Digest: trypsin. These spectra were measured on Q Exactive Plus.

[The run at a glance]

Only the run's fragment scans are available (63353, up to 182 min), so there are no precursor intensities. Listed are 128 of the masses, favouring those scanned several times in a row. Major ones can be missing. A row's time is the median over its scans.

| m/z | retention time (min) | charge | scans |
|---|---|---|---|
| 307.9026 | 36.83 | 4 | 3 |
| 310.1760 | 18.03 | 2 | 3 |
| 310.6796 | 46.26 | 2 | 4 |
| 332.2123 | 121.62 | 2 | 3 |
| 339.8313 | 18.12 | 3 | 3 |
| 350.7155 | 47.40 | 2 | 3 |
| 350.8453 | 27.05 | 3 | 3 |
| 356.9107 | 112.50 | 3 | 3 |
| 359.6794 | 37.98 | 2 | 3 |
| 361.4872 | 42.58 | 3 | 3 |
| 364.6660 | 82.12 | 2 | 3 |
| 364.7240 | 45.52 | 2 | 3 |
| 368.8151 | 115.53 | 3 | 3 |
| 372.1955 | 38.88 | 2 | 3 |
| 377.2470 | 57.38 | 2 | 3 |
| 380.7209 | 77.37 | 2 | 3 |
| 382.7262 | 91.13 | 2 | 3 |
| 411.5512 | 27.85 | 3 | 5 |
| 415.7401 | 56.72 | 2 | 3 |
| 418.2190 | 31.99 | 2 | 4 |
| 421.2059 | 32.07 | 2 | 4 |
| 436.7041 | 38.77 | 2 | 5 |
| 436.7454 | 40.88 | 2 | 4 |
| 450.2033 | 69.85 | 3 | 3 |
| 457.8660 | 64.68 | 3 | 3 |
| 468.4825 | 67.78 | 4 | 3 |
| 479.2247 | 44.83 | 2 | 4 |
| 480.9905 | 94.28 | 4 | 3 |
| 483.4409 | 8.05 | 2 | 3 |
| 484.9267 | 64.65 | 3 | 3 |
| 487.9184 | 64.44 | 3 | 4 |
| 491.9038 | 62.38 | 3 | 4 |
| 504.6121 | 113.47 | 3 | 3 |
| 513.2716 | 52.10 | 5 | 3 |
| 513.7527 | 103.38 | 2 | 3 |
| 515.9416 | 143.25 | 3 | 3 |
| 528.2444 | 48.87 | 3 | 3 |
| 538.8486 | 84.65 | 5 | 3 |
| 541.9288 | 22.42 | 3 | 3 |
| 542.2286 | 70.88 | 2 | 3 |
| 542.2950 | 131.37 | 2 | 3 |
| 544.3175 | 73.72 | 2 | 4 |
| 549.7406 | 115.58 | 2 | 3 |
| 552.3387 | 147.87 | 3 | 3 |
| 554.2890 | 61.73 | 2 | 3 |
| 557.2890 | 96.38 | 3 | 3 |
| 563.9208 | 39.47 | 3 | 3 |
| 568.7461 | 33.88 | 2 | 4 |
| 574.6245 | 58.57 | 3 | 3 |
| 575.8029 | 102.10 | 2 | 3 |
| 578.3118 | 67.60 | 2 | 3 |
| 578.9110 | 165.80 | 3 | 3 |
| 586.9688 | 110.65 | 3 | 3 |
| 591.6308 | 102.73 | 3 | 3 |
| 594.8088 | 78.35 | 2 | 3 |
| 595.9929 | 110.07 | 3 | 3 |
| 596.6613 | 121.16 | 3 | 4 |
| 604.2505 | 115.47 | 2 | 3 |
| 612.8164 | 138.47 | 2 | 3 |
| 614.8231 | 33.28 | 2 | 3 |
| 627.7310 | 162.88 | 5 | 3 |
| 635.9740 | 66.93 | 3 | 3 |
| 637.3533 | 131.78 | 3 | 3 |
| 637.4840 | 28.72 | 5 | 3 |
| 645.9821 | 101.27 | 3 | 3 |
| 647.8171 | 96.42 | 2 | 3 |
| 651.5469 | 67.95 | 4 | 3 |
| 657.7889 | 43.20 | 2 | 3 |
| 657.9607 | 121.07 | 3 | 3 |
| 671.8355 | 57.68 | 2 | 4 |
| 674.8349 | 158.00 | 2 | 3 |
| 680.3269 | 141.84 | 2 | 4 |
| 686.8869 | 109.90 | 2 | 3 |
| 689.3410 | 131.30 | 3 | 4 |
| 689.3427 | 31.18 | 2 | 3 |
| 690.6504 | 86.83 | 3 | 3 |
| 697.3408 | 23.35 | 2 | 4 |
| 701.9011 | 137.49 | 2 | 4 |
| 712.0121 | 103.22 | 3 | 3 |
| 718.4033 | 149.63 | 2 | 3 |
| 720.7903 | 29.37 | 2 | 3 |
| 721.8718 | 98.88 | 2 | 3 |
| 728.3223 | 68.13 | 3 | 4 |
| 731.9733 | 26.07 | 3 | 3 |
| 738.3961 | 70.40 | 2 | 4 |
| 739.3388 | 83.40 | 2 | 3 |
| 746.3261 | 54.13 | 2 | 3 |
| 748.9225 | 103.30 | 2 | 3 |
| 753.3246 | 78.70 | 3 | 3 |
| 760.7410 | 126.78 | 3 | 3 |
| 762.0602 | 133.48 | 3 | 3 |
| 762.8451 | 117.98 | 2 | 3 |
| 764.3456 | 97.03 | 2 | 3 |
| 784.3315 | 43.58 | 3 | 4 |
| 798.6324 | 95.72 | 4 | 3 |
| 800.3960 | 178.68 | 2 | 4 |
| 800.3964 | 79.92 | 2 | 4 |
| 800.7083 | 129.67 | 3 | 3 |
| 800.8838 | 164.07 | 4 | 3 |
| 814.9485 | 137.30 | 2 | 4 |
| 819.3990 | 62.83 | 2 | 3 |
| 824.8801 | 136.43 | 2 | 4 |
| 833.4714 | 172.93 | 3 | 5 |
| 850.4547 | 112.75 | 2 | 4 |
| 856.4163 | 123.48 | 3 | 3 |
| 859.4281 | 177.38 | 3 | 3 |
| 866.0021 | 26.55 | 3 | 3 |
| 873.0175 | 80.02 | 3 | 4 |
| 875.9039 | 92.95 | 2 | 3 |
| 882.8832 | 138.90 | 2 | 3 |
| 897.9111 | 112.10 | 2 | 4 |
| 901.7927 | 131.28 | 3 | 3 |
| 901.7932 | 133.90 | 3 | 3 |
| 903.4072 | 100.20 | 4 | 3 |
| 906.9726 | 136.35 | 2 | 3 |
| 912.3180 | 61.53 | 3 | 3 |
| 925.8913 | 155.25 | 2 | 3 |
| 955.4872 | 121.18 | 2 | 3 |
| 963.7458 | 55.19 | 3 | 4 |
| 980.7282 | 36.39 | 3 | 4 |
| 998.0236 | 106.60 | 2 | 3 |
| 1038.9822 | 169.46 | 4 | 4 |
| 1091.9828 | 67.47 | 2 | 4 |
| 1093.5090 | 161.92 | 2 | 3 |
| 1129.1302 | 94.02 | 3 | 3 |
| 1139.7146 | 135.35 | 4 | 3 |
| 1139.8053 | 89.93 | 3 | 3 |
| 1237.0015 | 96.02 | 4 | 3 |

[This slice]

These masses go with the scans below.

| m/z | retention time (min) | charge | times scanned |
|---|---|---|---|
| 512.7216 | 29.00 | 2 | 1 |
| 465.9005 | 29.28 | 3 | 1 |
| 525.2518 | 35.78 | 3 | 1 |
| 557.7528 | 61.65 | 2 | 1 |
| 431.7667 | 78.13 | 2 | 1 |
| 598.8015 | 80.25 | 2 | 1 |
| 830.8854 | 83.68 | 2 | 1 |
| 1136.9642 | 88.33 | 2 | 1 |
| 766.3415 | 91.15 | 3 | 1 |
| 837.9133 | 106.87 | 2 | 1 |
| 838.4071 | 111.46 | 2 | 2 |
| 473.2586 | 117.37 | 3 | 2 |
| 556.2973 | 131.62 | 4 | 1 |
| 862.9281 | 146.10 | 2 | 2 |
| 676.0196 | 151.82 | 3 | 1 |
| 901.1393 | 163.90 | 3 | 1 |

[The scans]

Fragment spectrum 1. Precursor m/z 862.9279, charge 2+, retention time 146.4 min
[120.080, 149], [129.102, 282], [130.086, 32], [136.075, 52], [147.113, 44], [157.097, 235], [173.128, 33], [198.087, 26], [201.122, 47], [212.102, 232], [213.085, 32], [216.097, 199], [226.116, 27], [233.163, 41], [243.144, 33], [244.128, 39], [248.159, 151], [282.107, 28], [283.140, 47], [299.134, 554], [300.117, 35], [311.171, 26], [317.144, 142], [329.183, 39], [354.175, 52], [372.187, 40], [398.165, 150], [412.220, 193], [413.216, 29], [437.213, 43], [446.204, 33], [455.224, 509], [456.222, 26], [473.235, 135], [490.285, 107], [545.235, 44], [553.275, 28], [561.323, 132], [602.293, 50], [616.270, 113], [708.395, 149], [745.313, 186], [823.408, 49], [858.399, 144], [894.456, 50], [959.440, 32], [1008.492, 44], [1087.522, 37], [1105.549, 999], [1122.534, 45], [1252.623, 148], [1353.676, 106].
Ranked matches:
1) (+43.01)-LSQTFPNADFAEITK - 0.90
Explained peaks:
| m/z | ion |
|---|---|
| 147.113 | y1 |
| 248.159 | y2 |
| 490.285 | y4 |
| 561.323 | y5 |
| 708.395 | y6 |
| 823.408 | y7 |
| 894.456 | y8 |
| 1008.492 | y9 |
| 1105.549 | y10 |
| 553.275 | y10++ |
| 1252.623 | y11 |
| 1353.676 | y12 |
| 157.097 | b1 |
| 244.128 | b2 |
| 372.187 | b3 |
| 473.235 | b4 |
| 130.086 | y1-NH3 |
| 1087.522 | y10-H2O |
| 226.116 | b2-H2O |
| 354.175 | b3-H2O |
| 455.224 | b4-H2O |
| 602.293 | b5-H2O |
| 129.102 | a1 |
| 198.087 | int(SQ-H2O) |
| 212.102 | int(PN) |
| 216.097 | int(SQ) |
| 283.140 | int(PNA) |
| 299.134 | int(SQT-H2O) |
| 317.144 | int(SQT) |
| 398.165 | int(PNAD) |
| 545.235 | int(PNADF) |
| 616.270 | int(PNADFA) |
| 120.080 | immonium F |

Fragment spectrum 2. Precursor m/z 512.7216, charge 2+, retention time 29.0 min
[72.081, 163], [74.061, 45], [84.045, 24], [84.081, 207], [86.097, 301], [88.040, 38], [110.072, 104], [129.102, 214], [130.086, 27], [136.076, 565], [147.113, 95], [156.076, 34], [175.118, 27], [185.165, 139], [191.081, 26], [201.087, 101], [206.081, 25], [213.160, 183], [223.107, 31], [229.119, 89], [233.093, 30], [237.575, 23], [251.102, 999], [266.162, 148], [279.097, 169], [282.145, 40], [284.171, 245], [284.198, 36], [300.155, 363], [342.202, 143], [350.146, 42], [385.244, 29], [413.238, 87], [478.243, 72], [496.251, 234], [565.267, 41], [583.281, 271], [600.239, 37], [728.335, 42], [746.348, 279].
Ranked matches:
1) DYYSPDHK - 0.99
Explained peaks:
| m/z | ion |
|---|---|
| 147.113 | y1 |
| 284.171 | y2 |
| 496.251 | y4 |
| 583.281 | y5 |
| 746.348 | y6 |
| 279.097 | b2 |
| 129.102 | y1-H2O |
| 130.086 | y1-NH3 |
| 266.162 | y2-H2O |
| 478.243 | y4-H2O |
| 565.267 | y5-H2O |
| 728.335 | y6-H2O |
| 88.040 | a1 |
| 251.102 | a2 |
| 350.146 | int(PDH) |
| 84.081 | immonium K-NH3 |
| 110.072 | immonium H |
| 136.076 | immonium Y |

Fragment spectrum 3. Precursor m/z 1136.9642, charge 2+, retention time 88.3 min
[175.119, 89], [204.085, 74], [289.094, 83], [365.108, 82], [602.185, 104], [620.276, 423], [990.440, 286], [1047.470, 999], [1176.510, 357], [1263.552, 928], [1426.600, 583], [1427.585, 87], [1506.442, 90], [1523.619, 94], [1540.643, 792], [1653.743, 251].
Ranked matches:
1) EDSC(+57.02)QLNYSEGPC(+57.02)LGMQER - 0.99
Explained peaks:
| m/z | ion |
|---|---|
| 175.119 | y1 |
| 620.276 | y5 |
| 990.440 | y8 |
| 1047.470 | y9 |
| 1176.510 | y10 |
| 1263.552 | y11 |
| 1426.600 | y12 |
| 1540.643 | y13 |
| 1653.743 | y14 |
| 1523.619 | y13-NH3 |
| 602.185 | b5-H2O |
| 289.094 | int(C(+57.02)Q) |

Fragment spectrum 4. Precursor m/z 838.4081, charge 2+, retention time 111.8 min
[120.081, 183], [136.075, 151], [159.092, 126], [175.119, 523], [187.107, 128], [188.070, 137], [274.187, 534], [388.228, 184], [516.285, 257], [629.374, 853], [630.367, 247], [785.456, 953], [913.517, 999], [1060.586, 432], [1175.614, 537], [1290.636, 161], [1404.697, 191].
Ranked matches:
1) GDVNDN(+0.98)FQGVLQNVR - 0.99
Explained peaks:
| m/z | ion |
|---|---|
| 175.119 | y1 |
| 274.187 | y2 |
| 388.228 | y3 |
| 516.285 | y4 |
| 629.374 | y5 |
| 785.456 | y7 |
| 913.517 | y8 |
| 1060.586 | y9 |
| 1175.614 | y10 |
| 1290.636 | y11 |
| 1404.697 | y12 |
| 120.081 | immonium F |

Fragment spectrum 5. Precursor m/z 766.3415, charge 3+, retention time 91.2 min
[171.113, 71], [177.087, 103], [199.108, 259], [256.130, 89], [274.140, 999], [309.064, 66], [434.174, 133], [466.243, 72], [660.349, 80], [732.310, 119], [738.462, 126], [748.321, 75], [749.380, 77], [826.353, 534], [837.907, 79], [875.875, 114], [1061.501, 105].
Ranked matches:
1) RPPDAGGC(+57.02)LHADTDMGVLC(+57.02)PTG - 0.90
Explained peaks:
| m/z | ion |
|---|---|
| 177.087 | y2 |
| 274.140 | y3 |
| 434.174 | y4 |
| 466.243 | b4 |
| 1061.501 | b10 |
| 732.310 | b14++ |
| 826.353 | b16++ |
| 875.875 | b17++ |
| 256.130 | y3-H2O |
| 171.113 | int(PT-CO) |
| 199.108 | int(PT) |

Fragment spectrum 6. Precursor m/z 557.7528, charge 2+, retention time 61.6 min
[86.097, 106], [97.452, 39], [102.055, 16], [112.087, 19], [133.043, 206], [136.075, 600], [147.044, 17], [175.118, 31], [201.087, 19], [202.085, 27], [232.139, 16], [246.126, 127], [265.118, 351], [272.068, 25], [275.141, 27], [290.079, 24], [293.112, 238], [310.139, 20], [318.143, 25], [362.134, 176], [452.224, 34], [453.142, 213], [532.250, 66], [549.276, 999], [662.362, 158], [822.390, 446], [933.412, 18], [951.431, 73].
Ranked matches:
1) YEC(+57.02)LPGYGR - 0.99
Explained peaks:
| m/z | ion |
|---|---|
| 175.118 | y1 |
| 232.139 | y2 |
| 452.224 | y4 |
| 549.276 | y5 |
| 275.141 | y5++ |
| 662.362 | y6 |
| 822.390 | y7 |
| 951.431 | y8 |
| 293.112 | b2 |
| 453.142 | b3 |
| 532.250 | y5-NH3 |
| 265.118 | a2 |
| 272.068 | int(EC(+57.02)-H2O) |
| 290.079 | int(EC(+57.02)) |
| 318.143 | int(PGY) |
| 86.097 | immonium L/I |
| 102.055 | immonium E |
| 112.087 | immonium R-NH3 |
| 133.043 | immonium C(cam) |
| 136.075 | immonium Y |

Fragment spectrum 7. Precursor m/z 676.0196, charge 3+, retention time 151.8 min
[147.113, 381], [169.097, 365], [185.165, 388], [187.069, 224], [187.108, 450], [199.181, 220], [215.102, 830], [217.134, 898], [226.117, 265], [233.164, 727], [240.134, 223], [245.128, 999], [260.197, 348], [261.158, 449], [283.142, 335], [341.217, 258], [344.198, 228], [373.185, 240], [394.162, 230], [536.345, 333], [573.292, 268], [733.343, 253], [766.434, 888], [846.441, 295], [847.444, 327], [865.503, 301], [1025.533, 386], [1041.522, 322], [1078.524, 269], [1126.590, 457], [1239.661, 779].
Ranked matches:
1) VDSDEKLITC(+57.02)VTEYIIK - 0.99
Explained peaks:
| m/z | ion |
|---|---|
| 147.113 | y1 |
| 260.197 | y2 |
| 536.345 | y4 |
| 766.434 | y6 |
| 865.503 | y7 |
| 1025.533 | y8 |
| 1126.590 | y9 |
| 1239.661 | y10 |
| 215.102 | b2 |
| 187.108 | a2 |
| 394.162 | int(TEY) |

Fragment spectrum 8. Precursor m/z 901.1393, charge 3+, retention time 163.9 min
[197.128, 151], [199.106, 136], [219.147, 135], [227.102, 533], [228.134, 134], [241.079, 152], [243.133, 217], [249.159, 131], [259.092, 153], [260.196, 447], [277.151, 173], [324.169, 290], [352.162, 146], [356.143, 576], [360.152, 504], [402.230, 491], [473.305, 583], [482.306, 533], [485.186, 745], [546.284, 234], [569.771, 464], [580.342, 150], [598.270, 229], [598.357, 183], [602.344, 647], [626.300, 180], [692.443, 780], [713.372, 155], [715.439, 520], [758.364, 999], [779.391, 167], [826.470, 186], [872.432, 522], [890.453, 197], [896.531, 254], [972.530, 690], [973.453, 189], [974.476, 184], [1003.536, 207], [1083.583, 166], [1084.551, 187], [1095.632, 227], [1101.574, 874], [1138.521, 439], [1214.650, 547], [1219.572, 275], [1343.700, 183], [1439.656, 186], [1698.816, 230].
Ranked matches:
1) AIAQTIEYLPEEEIEEQLENVIK - 0.90
Explained peaks:
| m/z | ion |
|---|---|
| 260.196 | y2 |
| 473.305 | y4 |
| 602.344 | y5 |
| 715.439 | y6 |
| 972.530 | y8 |
| 1101.574 | y9 |
| 1214.650 | y10 |
| 1343.700 | y11 |
| 1698.816 | y14 |
| 598.357 | b6 |
| 890.453 | b8 |
| 1003.536 | b9 |
| 826.470 | y7-NH3 |
| 1084.551 | y9-NH3 |
| 580.342 | b6-H2O |
| 872.432 | b8-H2O |
| 1083.583 | b10-NH3 |
| 356.143 | int(PEE) |
| 485.186 | int(PEEE) |
| 598.270 | int(PEEEI) |

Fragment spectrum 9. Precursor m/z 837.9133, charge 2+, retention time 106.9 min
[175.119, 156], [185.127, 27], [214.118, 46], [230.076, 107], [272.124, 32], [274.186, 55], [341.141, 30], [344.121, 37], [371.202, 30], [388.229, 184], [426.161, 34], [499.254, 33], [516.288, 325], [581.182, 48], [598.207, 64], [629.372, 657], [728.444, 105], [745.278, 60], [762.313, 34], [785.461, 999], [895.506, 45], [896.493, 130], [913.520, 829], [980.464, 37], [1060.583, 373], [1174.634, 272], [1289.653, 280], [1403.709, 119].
Against scan 4, this peptide measures about 0.99 Da lighter. The peaks in common include scan 4's y1, y2, y3, y4, y5, y7, y8 and y9. Shifted by that mass: that scan's y10 to 1174.634, y11 to 1289.653, y12 to 1403.709.
Ranked matches:
1) GDVNDNFQGVLQNVR - 0.99
Explained peaks:
| m/z | ion |
|---|---|
| 175.119 | y1 |
| 274.186 | y2 |
| 388.229 | y3 |
| 516.288 | y4 |
| 629.372 | y5 |
| 728.444 | y6 |
| 785.461 | y7 |
| 913.520 | y8 |
| 1060.583 | y9 |
| 1174.634 | y10 |
| 1289.653 | y11 |
| 1403.709 | y12 |
| 272.124 | b3 |
| 762.313 | b7 |
| 371.202 | y3-NH3 |
| 499.254 | y4-NH3 |
| 896.493 | y8-NH3 |
| 598.207 | b6-NH3 |
| 745.278 | b7-NH3 |
| 214.118 | int(VN) |
| 230.076 | int(ND) |
| 344.121 | int(NDN) |

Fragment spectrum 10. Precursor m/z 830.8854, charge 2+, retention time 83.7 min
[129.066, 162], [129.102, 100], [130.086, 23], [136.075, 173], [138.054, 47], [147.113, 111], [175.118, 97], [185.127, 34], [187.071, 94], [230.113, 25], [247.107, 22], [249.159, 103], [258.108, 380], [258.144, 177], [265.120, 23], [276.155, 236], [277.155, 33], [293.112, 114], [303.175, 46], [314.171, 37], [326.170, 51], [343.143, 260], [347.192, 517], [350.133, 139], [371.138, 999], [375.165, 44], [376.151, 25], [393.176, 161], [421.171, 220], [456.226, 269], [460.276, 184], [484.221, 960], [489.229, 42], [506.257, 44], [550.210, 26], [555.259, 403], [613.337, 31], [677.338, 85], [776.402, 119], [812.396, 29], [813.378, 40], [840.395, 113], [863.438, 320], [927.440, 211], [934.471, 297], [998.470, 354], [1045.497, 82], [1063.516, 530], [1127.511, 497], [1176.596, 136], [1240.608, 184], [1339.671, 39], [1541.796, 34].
Ranked matches:
1) AGEYIEASYM(+15.99)NLQR - 0.99
Explained peaks:
| m/z | ion |
|---|---|
| 175.118 | y1 |
| 303.175 | y2 |
| 677.338 | y5 |
| 840.395 | y6 |
| 927.440 | y7 |
| 998.470 | y8 |
| 1127.511 | y9 |
| 129.066 | b2 |
| 258.108 | b3 |
| 421.171 | b4 |
| 613.337 | y5-CH4SO |
| 776.402 | y6-CH4SO |
| 863.438 | y7-CH4SO |
| 934.471 | y8-CH4SO |
| 1063.516 | y9-CH4SO |
| 555.259 | y9-H2O++ |
| 1176.596 | y10-CH4SO |
| 230.113 | a3 |
| 393.176 | a4 |
| 314.171 | int(IEA) |
| 350.133 | int(GEY) |
| 136.075 | immonium Y |

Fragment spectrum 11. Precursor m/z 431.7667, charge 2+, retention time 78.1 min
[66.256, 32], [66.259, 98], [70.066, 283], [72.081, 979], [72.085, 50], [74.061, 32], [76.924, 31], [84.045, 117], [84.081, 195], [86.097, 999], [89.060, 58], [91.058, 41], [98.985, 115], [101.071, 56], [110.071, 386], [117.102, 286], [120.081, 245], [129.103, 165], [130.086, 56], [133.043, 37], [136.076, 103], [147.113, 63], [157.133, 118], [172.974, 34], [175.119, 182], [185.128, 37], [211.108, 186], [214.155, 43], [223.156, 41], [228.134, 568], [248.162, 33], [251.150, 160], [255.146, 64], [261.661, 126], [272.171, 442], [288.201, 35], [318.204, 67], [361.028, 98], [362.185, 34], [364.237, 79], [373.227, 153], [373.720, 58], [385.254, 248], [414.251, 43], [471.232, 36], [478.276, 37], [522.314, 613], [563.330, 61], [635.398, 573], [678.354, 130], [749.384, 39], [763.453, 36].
Ranked matches:
1) VQIHIPR - 0.99
Explained peaks:
| m/z | ion |
|---|---|
| 175.119 | y1 |
| 272.171 | y2 |
| 385.254 | y3 |
| 522.314 | y4 |
| 261.661 | y4++ |
| 635.398 | y5 |
| 318.204 | y5++ |
| 763.453 | y6 |
| 228.134 | b2 |
| 478.276 | b4 |
| 255.146 | y2-NH3 |
| 373.720 | y6-NH3++ |
| 211.108 | b2-NH3 |
| 223.156 | int(IH-CO) |
| 251.150 | int(IH) |
| 364.237 | int(IHI) |
| 70.066 | immonium P |
| 72.081 | immonium V |
| 84.045 | immonium Q-NH3 |
| 86.097 | immonium L/I |
| 101.071 | immonium Q |
| 110.071 | immonium H |

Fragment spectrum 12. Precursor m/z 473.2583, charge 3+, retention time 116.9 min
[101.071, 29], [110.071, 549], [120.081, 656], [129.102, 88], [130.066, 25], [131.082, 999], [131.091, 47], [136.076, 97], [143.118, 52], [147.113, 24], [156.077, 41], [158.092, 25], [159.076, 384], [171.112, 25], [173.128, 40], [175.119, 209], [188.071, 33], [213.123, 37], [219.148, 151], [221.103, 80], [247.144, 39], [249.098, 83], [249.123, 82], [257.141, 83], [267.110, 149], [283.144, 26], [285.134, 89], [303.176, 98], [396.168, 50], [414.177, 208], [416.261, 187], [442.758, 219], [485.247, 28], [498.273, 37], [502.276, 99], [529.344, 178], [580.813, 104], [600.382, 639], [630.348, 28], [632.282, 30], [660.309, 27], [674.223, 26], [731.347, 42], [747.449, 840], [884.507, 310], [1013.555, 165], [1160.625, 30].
Ranked matches:
1) SAVFEHFALLQR - 0.99
Explained peaks:
| m/z | ion |
|---|---|
| 175.119 | y1 |
| 303.176 | y2 |
| 416.261 | y3 |
| 529.344 | y4 |
| 600.382 | y5 |
| 747.449 | y6 |
| 884.507 | y7 |
| 442.758 | y7++ |
| 1013.555 | y8 |
| 1160.625 | y9 |
| 580.813 | y9++ |
| 630.348 | y10++ |
| 159.076 | b2 |
| 158.092 | y1-NH3 |
| 498.273 | y8-H2O++ |
| 131.082 | a2 |
| 143.118 | int(AV-CO) |
| 171.112 | int(AV) |
| 219.148 | int(VF-CO) |
| 247.144 | int(VF) |
| 249.098 | int(EH-H2O) |
| 257.141 | int(HF-CO) |
| 267.110 | int(EH) |
| 285.134 | int(HF) |
| 396.168 | int(FEH-H2O) |
| 414.177 | int(FEH) |
| 101.071 | immonium Q |
| 110.071 | immonium H |
| 120.081 | immonium F |

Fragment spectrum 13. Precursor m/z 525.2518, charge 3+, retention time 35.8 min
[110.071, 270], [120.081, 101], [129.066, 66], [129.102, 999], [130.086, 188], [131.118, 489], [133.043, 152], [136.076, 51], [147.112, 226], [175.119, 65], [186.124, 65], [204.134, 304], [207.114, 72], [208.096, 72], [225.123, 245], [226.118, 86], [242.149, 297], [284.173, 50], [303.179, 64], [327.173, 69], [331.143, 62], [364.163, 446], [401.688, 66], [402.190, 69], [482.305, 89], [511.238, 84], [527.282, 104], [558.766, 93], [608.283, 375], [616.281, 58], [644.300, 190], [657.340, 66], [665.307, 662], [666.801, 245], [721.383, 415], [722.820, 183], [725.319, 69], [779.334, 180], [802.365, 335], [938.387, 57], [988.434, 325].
Ranked matches:
1) IQTDKGEHGPFC(+57.02)GK - 0.99
Explained peaks:
| m/z | ion |
|---|---|
| 147.112 | y1 |
| 204.134 | y2 |
| 364.163 | y3 |
| 511.238 | y4 |
| 608.283 | y5 |
| 665.307 | y6 |
| 802.365 | y7 |
| 401.688 | y7++ |
| 988.434 | y9 |
| 558.766 | y10++ |
| 616.281 | y11++ |
| 666.801 | y12++ |
| 242.149 | b2 |
| 129.102 | y1-H2O |
| 130.086 | y1-NH3 |
| 186.124 | y2-H2O |
| 225.123 | b2-NH3 |
| 110.071 | immonium H |
| 120.081 | immonium F |
| 133.043 | immonium C(cam) |

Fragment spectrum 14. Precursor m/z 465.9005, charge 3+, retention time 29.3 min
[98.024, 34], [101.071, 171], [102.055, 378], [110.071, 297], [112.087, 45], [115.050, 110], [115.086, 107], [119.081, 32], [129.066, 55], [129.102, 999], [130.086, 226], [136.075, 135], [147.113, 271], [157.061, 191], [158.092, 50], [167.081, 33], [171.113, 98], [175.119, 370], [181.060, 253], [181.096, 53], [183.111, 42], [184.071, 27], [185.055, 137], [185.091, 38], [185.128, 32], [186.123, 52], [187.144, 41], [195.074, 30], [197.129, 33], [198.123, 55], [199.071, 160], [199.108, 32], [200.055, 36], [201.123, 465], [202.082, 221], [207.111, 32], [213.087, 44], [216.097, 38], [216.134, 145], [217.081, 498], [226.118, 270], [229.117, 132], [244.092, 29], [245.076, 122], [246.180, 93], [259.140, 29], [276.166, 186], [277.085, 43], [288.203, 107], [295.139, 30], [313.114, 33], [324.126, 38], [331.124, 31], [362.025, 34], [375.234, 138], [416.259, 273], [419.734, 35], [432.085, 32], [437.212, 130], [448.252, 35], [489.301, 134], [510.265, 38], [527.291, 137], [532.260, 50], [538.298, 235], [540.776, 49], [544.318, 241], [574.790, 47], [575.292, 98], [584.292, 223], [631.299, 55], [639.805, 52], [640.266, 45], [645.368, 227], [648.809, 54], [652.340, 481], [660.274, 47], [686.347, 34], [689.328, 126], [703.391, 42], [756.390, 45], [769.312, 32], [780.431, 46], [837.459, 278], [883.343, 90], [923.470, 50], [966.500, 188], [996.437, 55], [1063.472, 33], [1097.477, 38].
Ranked matches:
1) VESNEGKNYVTR - 0.99
Explained peaks:
| m/z | ion |
|---|---|
| 175.119 | y1 |
| 276.166 | y2 |
| 375.234 | y3 |
| 538.298 | y4 |
| 652.340 | y5 |
| 780.431 | y6 |
| 837.459 | y7 |
| 966.500 | y8 |
| 540.776 | y9++ |
| 584.292 | y10++ |
| 648.809 | y11++ |
| 229.117 | b2 |
| 158.092 | y1-NH3 |
| 259.140 | y2-NH3 |
| 532.260 | y9-NH3++ |
| 575.292 | y10-H2O++ |
| 639.805 | y11-H2O++ |
| 201.123 | a2 |
| 313.114 | int(ESN-H2O) |
| 331.124 | int(ESN) |
| 102.055 | immonium E |
| 112.087 | immonium R-NH3 |
| 136.075 | immonium Y |

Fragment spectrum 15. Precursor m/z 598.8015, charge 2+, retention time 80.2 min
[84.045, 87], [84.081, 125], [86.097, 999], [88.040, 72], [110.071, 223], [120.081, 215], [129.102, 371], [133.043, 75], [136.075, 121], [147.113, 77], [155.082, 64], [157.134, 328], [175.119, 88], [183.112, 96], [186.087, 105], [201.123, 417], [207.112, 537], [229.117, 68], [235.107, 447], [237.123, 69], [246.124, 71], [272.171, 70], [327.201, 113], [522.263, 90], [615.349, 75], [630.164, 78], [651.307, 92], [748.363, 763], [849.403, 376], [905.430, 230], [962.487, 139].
Ranked matches:
1) SFITPEYSPR - 0.99
Explained peaks:
| m/z | ion |
|---|---|
| 175.119 | y1 |
| 272.171 | y2 |
| 522.263 | y4 |
| 651.307 | y5 |
| 748.363 | y6 |
| 849.403 | y7 |
| 962.487 | y8 |
| 235.107 | b2 |
| 207.112 | a2 |
| 84.045 | immonium E-H2O |
| 86.097 | immonium L/I |
| 120.081 | immonium F |
| 136.075 | immonium Y |

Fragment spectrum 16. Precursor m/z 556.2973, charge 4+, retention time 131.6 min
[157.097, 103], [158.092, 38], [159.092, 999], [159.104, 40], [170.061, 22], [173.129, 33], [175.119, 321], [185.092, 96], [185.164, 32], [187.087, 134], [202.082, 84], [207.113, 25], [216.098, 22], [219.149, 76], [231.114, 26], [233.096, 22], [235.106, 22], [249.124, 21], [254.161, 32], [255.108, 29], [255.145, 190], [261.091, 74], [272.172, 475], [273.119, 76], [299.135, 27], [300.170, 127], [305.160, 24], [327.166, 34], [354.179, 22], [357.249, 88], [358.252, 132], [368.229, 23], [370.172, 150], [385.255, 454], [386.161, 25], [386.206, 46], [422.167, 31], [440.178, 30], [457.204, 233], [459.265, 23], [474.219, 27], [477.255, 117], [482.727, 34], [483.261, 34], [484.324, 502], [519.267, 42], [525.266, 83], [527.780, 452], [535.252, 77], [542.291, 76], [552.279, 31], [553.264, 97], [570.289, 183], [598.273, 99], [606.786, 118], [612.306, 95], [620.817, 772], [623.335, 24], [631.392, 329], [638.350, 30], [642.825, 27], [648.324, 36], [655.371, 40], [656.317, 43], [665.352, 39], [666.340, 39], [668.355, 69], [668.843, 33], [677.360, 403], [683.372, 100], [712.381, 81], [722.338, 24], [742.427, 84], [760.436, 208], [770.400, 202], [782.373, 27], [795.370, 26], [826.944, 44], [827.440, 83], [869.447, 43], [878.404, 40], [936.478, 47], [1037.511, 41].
Ranked matches:
1) SPSNAILWLWTSHNRVNAR - 0.99
Explained peaks:
| m/z | ion |
|---|---|
| 175.119 | y1 |
| 459.265 | y4 |
| 477.255 | y8++ |
| 527.780 | y9++ |
| 620.817 | y10++ |
| 677.360 | y11++ |
| 770.400 | y12++ |
| 826.944 | y13++ |
| 712.381 | y18+++ |
| 185.092 | b2 |
| 457.204 | b5 |
| 570.289 | b6 |
| 683.372 | b7 |
| 869.447 | b8 |
| 158.092 | y1-NH3 |
| 936.478 | y8-NH3 |
| 1037.511 | y9-NH3 |
| 519.267 | y9-NH3++ |
| 612.306 | y10-NH3++ |
| 668.355 | y11-H2O++ |
| 668.843 | y11-NH3++ |
| 440.178 | b5-NH3 |
| 552.279 | b6-H2O |
| 553.264 | b6-NH3 |
| 666.340 | b7-NH3 |
| 157.097 | a2 |
| 542.291 | a6 |
| 202.082 | int(SN) |
| 299.135 | int(PSN) |
| 300.170 | int(LW) |
| 370.172 | int(PSNA) |
| 386.206 | int(SNAI) |
| 159.092 | immonium W |
| 827.440 | y13++ M+1 |
Looks chimeric with: QSGVKEEHSFTVMEFVLPR/4 at m/z 555.78, with b2 216.098, y2 272.172, b3 273.119, y3 385.255, y4 484.324, y5 631.392, y6 760.436

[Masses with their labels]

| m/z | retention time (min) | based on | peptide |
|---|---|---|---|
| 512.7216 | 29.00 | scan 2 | DYYSPDHK |
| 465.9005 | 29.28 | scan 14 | VESNEGKNYVTR |
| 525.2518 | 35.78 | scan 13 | IQTDKGEHGPFC(+57.02)GK |
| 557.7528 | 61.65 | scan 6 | YEC(+57.02)LPGYGR |
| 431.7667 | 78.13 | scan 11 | VQIHIPR |
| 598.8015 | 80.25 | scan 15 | SFITPEYSPR |
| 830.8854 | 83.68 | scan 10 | AGEYIEASYM(+15.99)NLQR |
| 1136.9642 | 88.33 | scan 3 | EDSC(+57.02)QLNYSEGPC(+57.02)LGMQER |
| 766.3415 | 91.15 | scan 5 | RPPDAGGC(+57.02)LHADTDMGVLC(+57.02)PTG |
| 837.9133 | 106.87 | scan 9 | GDVNDNFQGVLQNVR |
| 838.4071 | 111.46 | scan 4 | GDVNDN(+0.98)FQGVLQNVR |
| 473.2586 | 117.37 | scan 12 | SAVFEHFALLQR |
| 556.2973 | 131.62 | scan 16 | SPSNAILWLWTSHNRVNAR |
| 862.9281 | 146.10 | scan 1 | (+43.01)-LSQTFPNADFAEITK |
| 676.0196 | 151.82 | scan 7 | VDSDEKLITC(+57.02)VTEYIIK |
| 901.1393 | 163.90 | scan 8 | AIAQTIEYLPEEEIEEQLENVIK |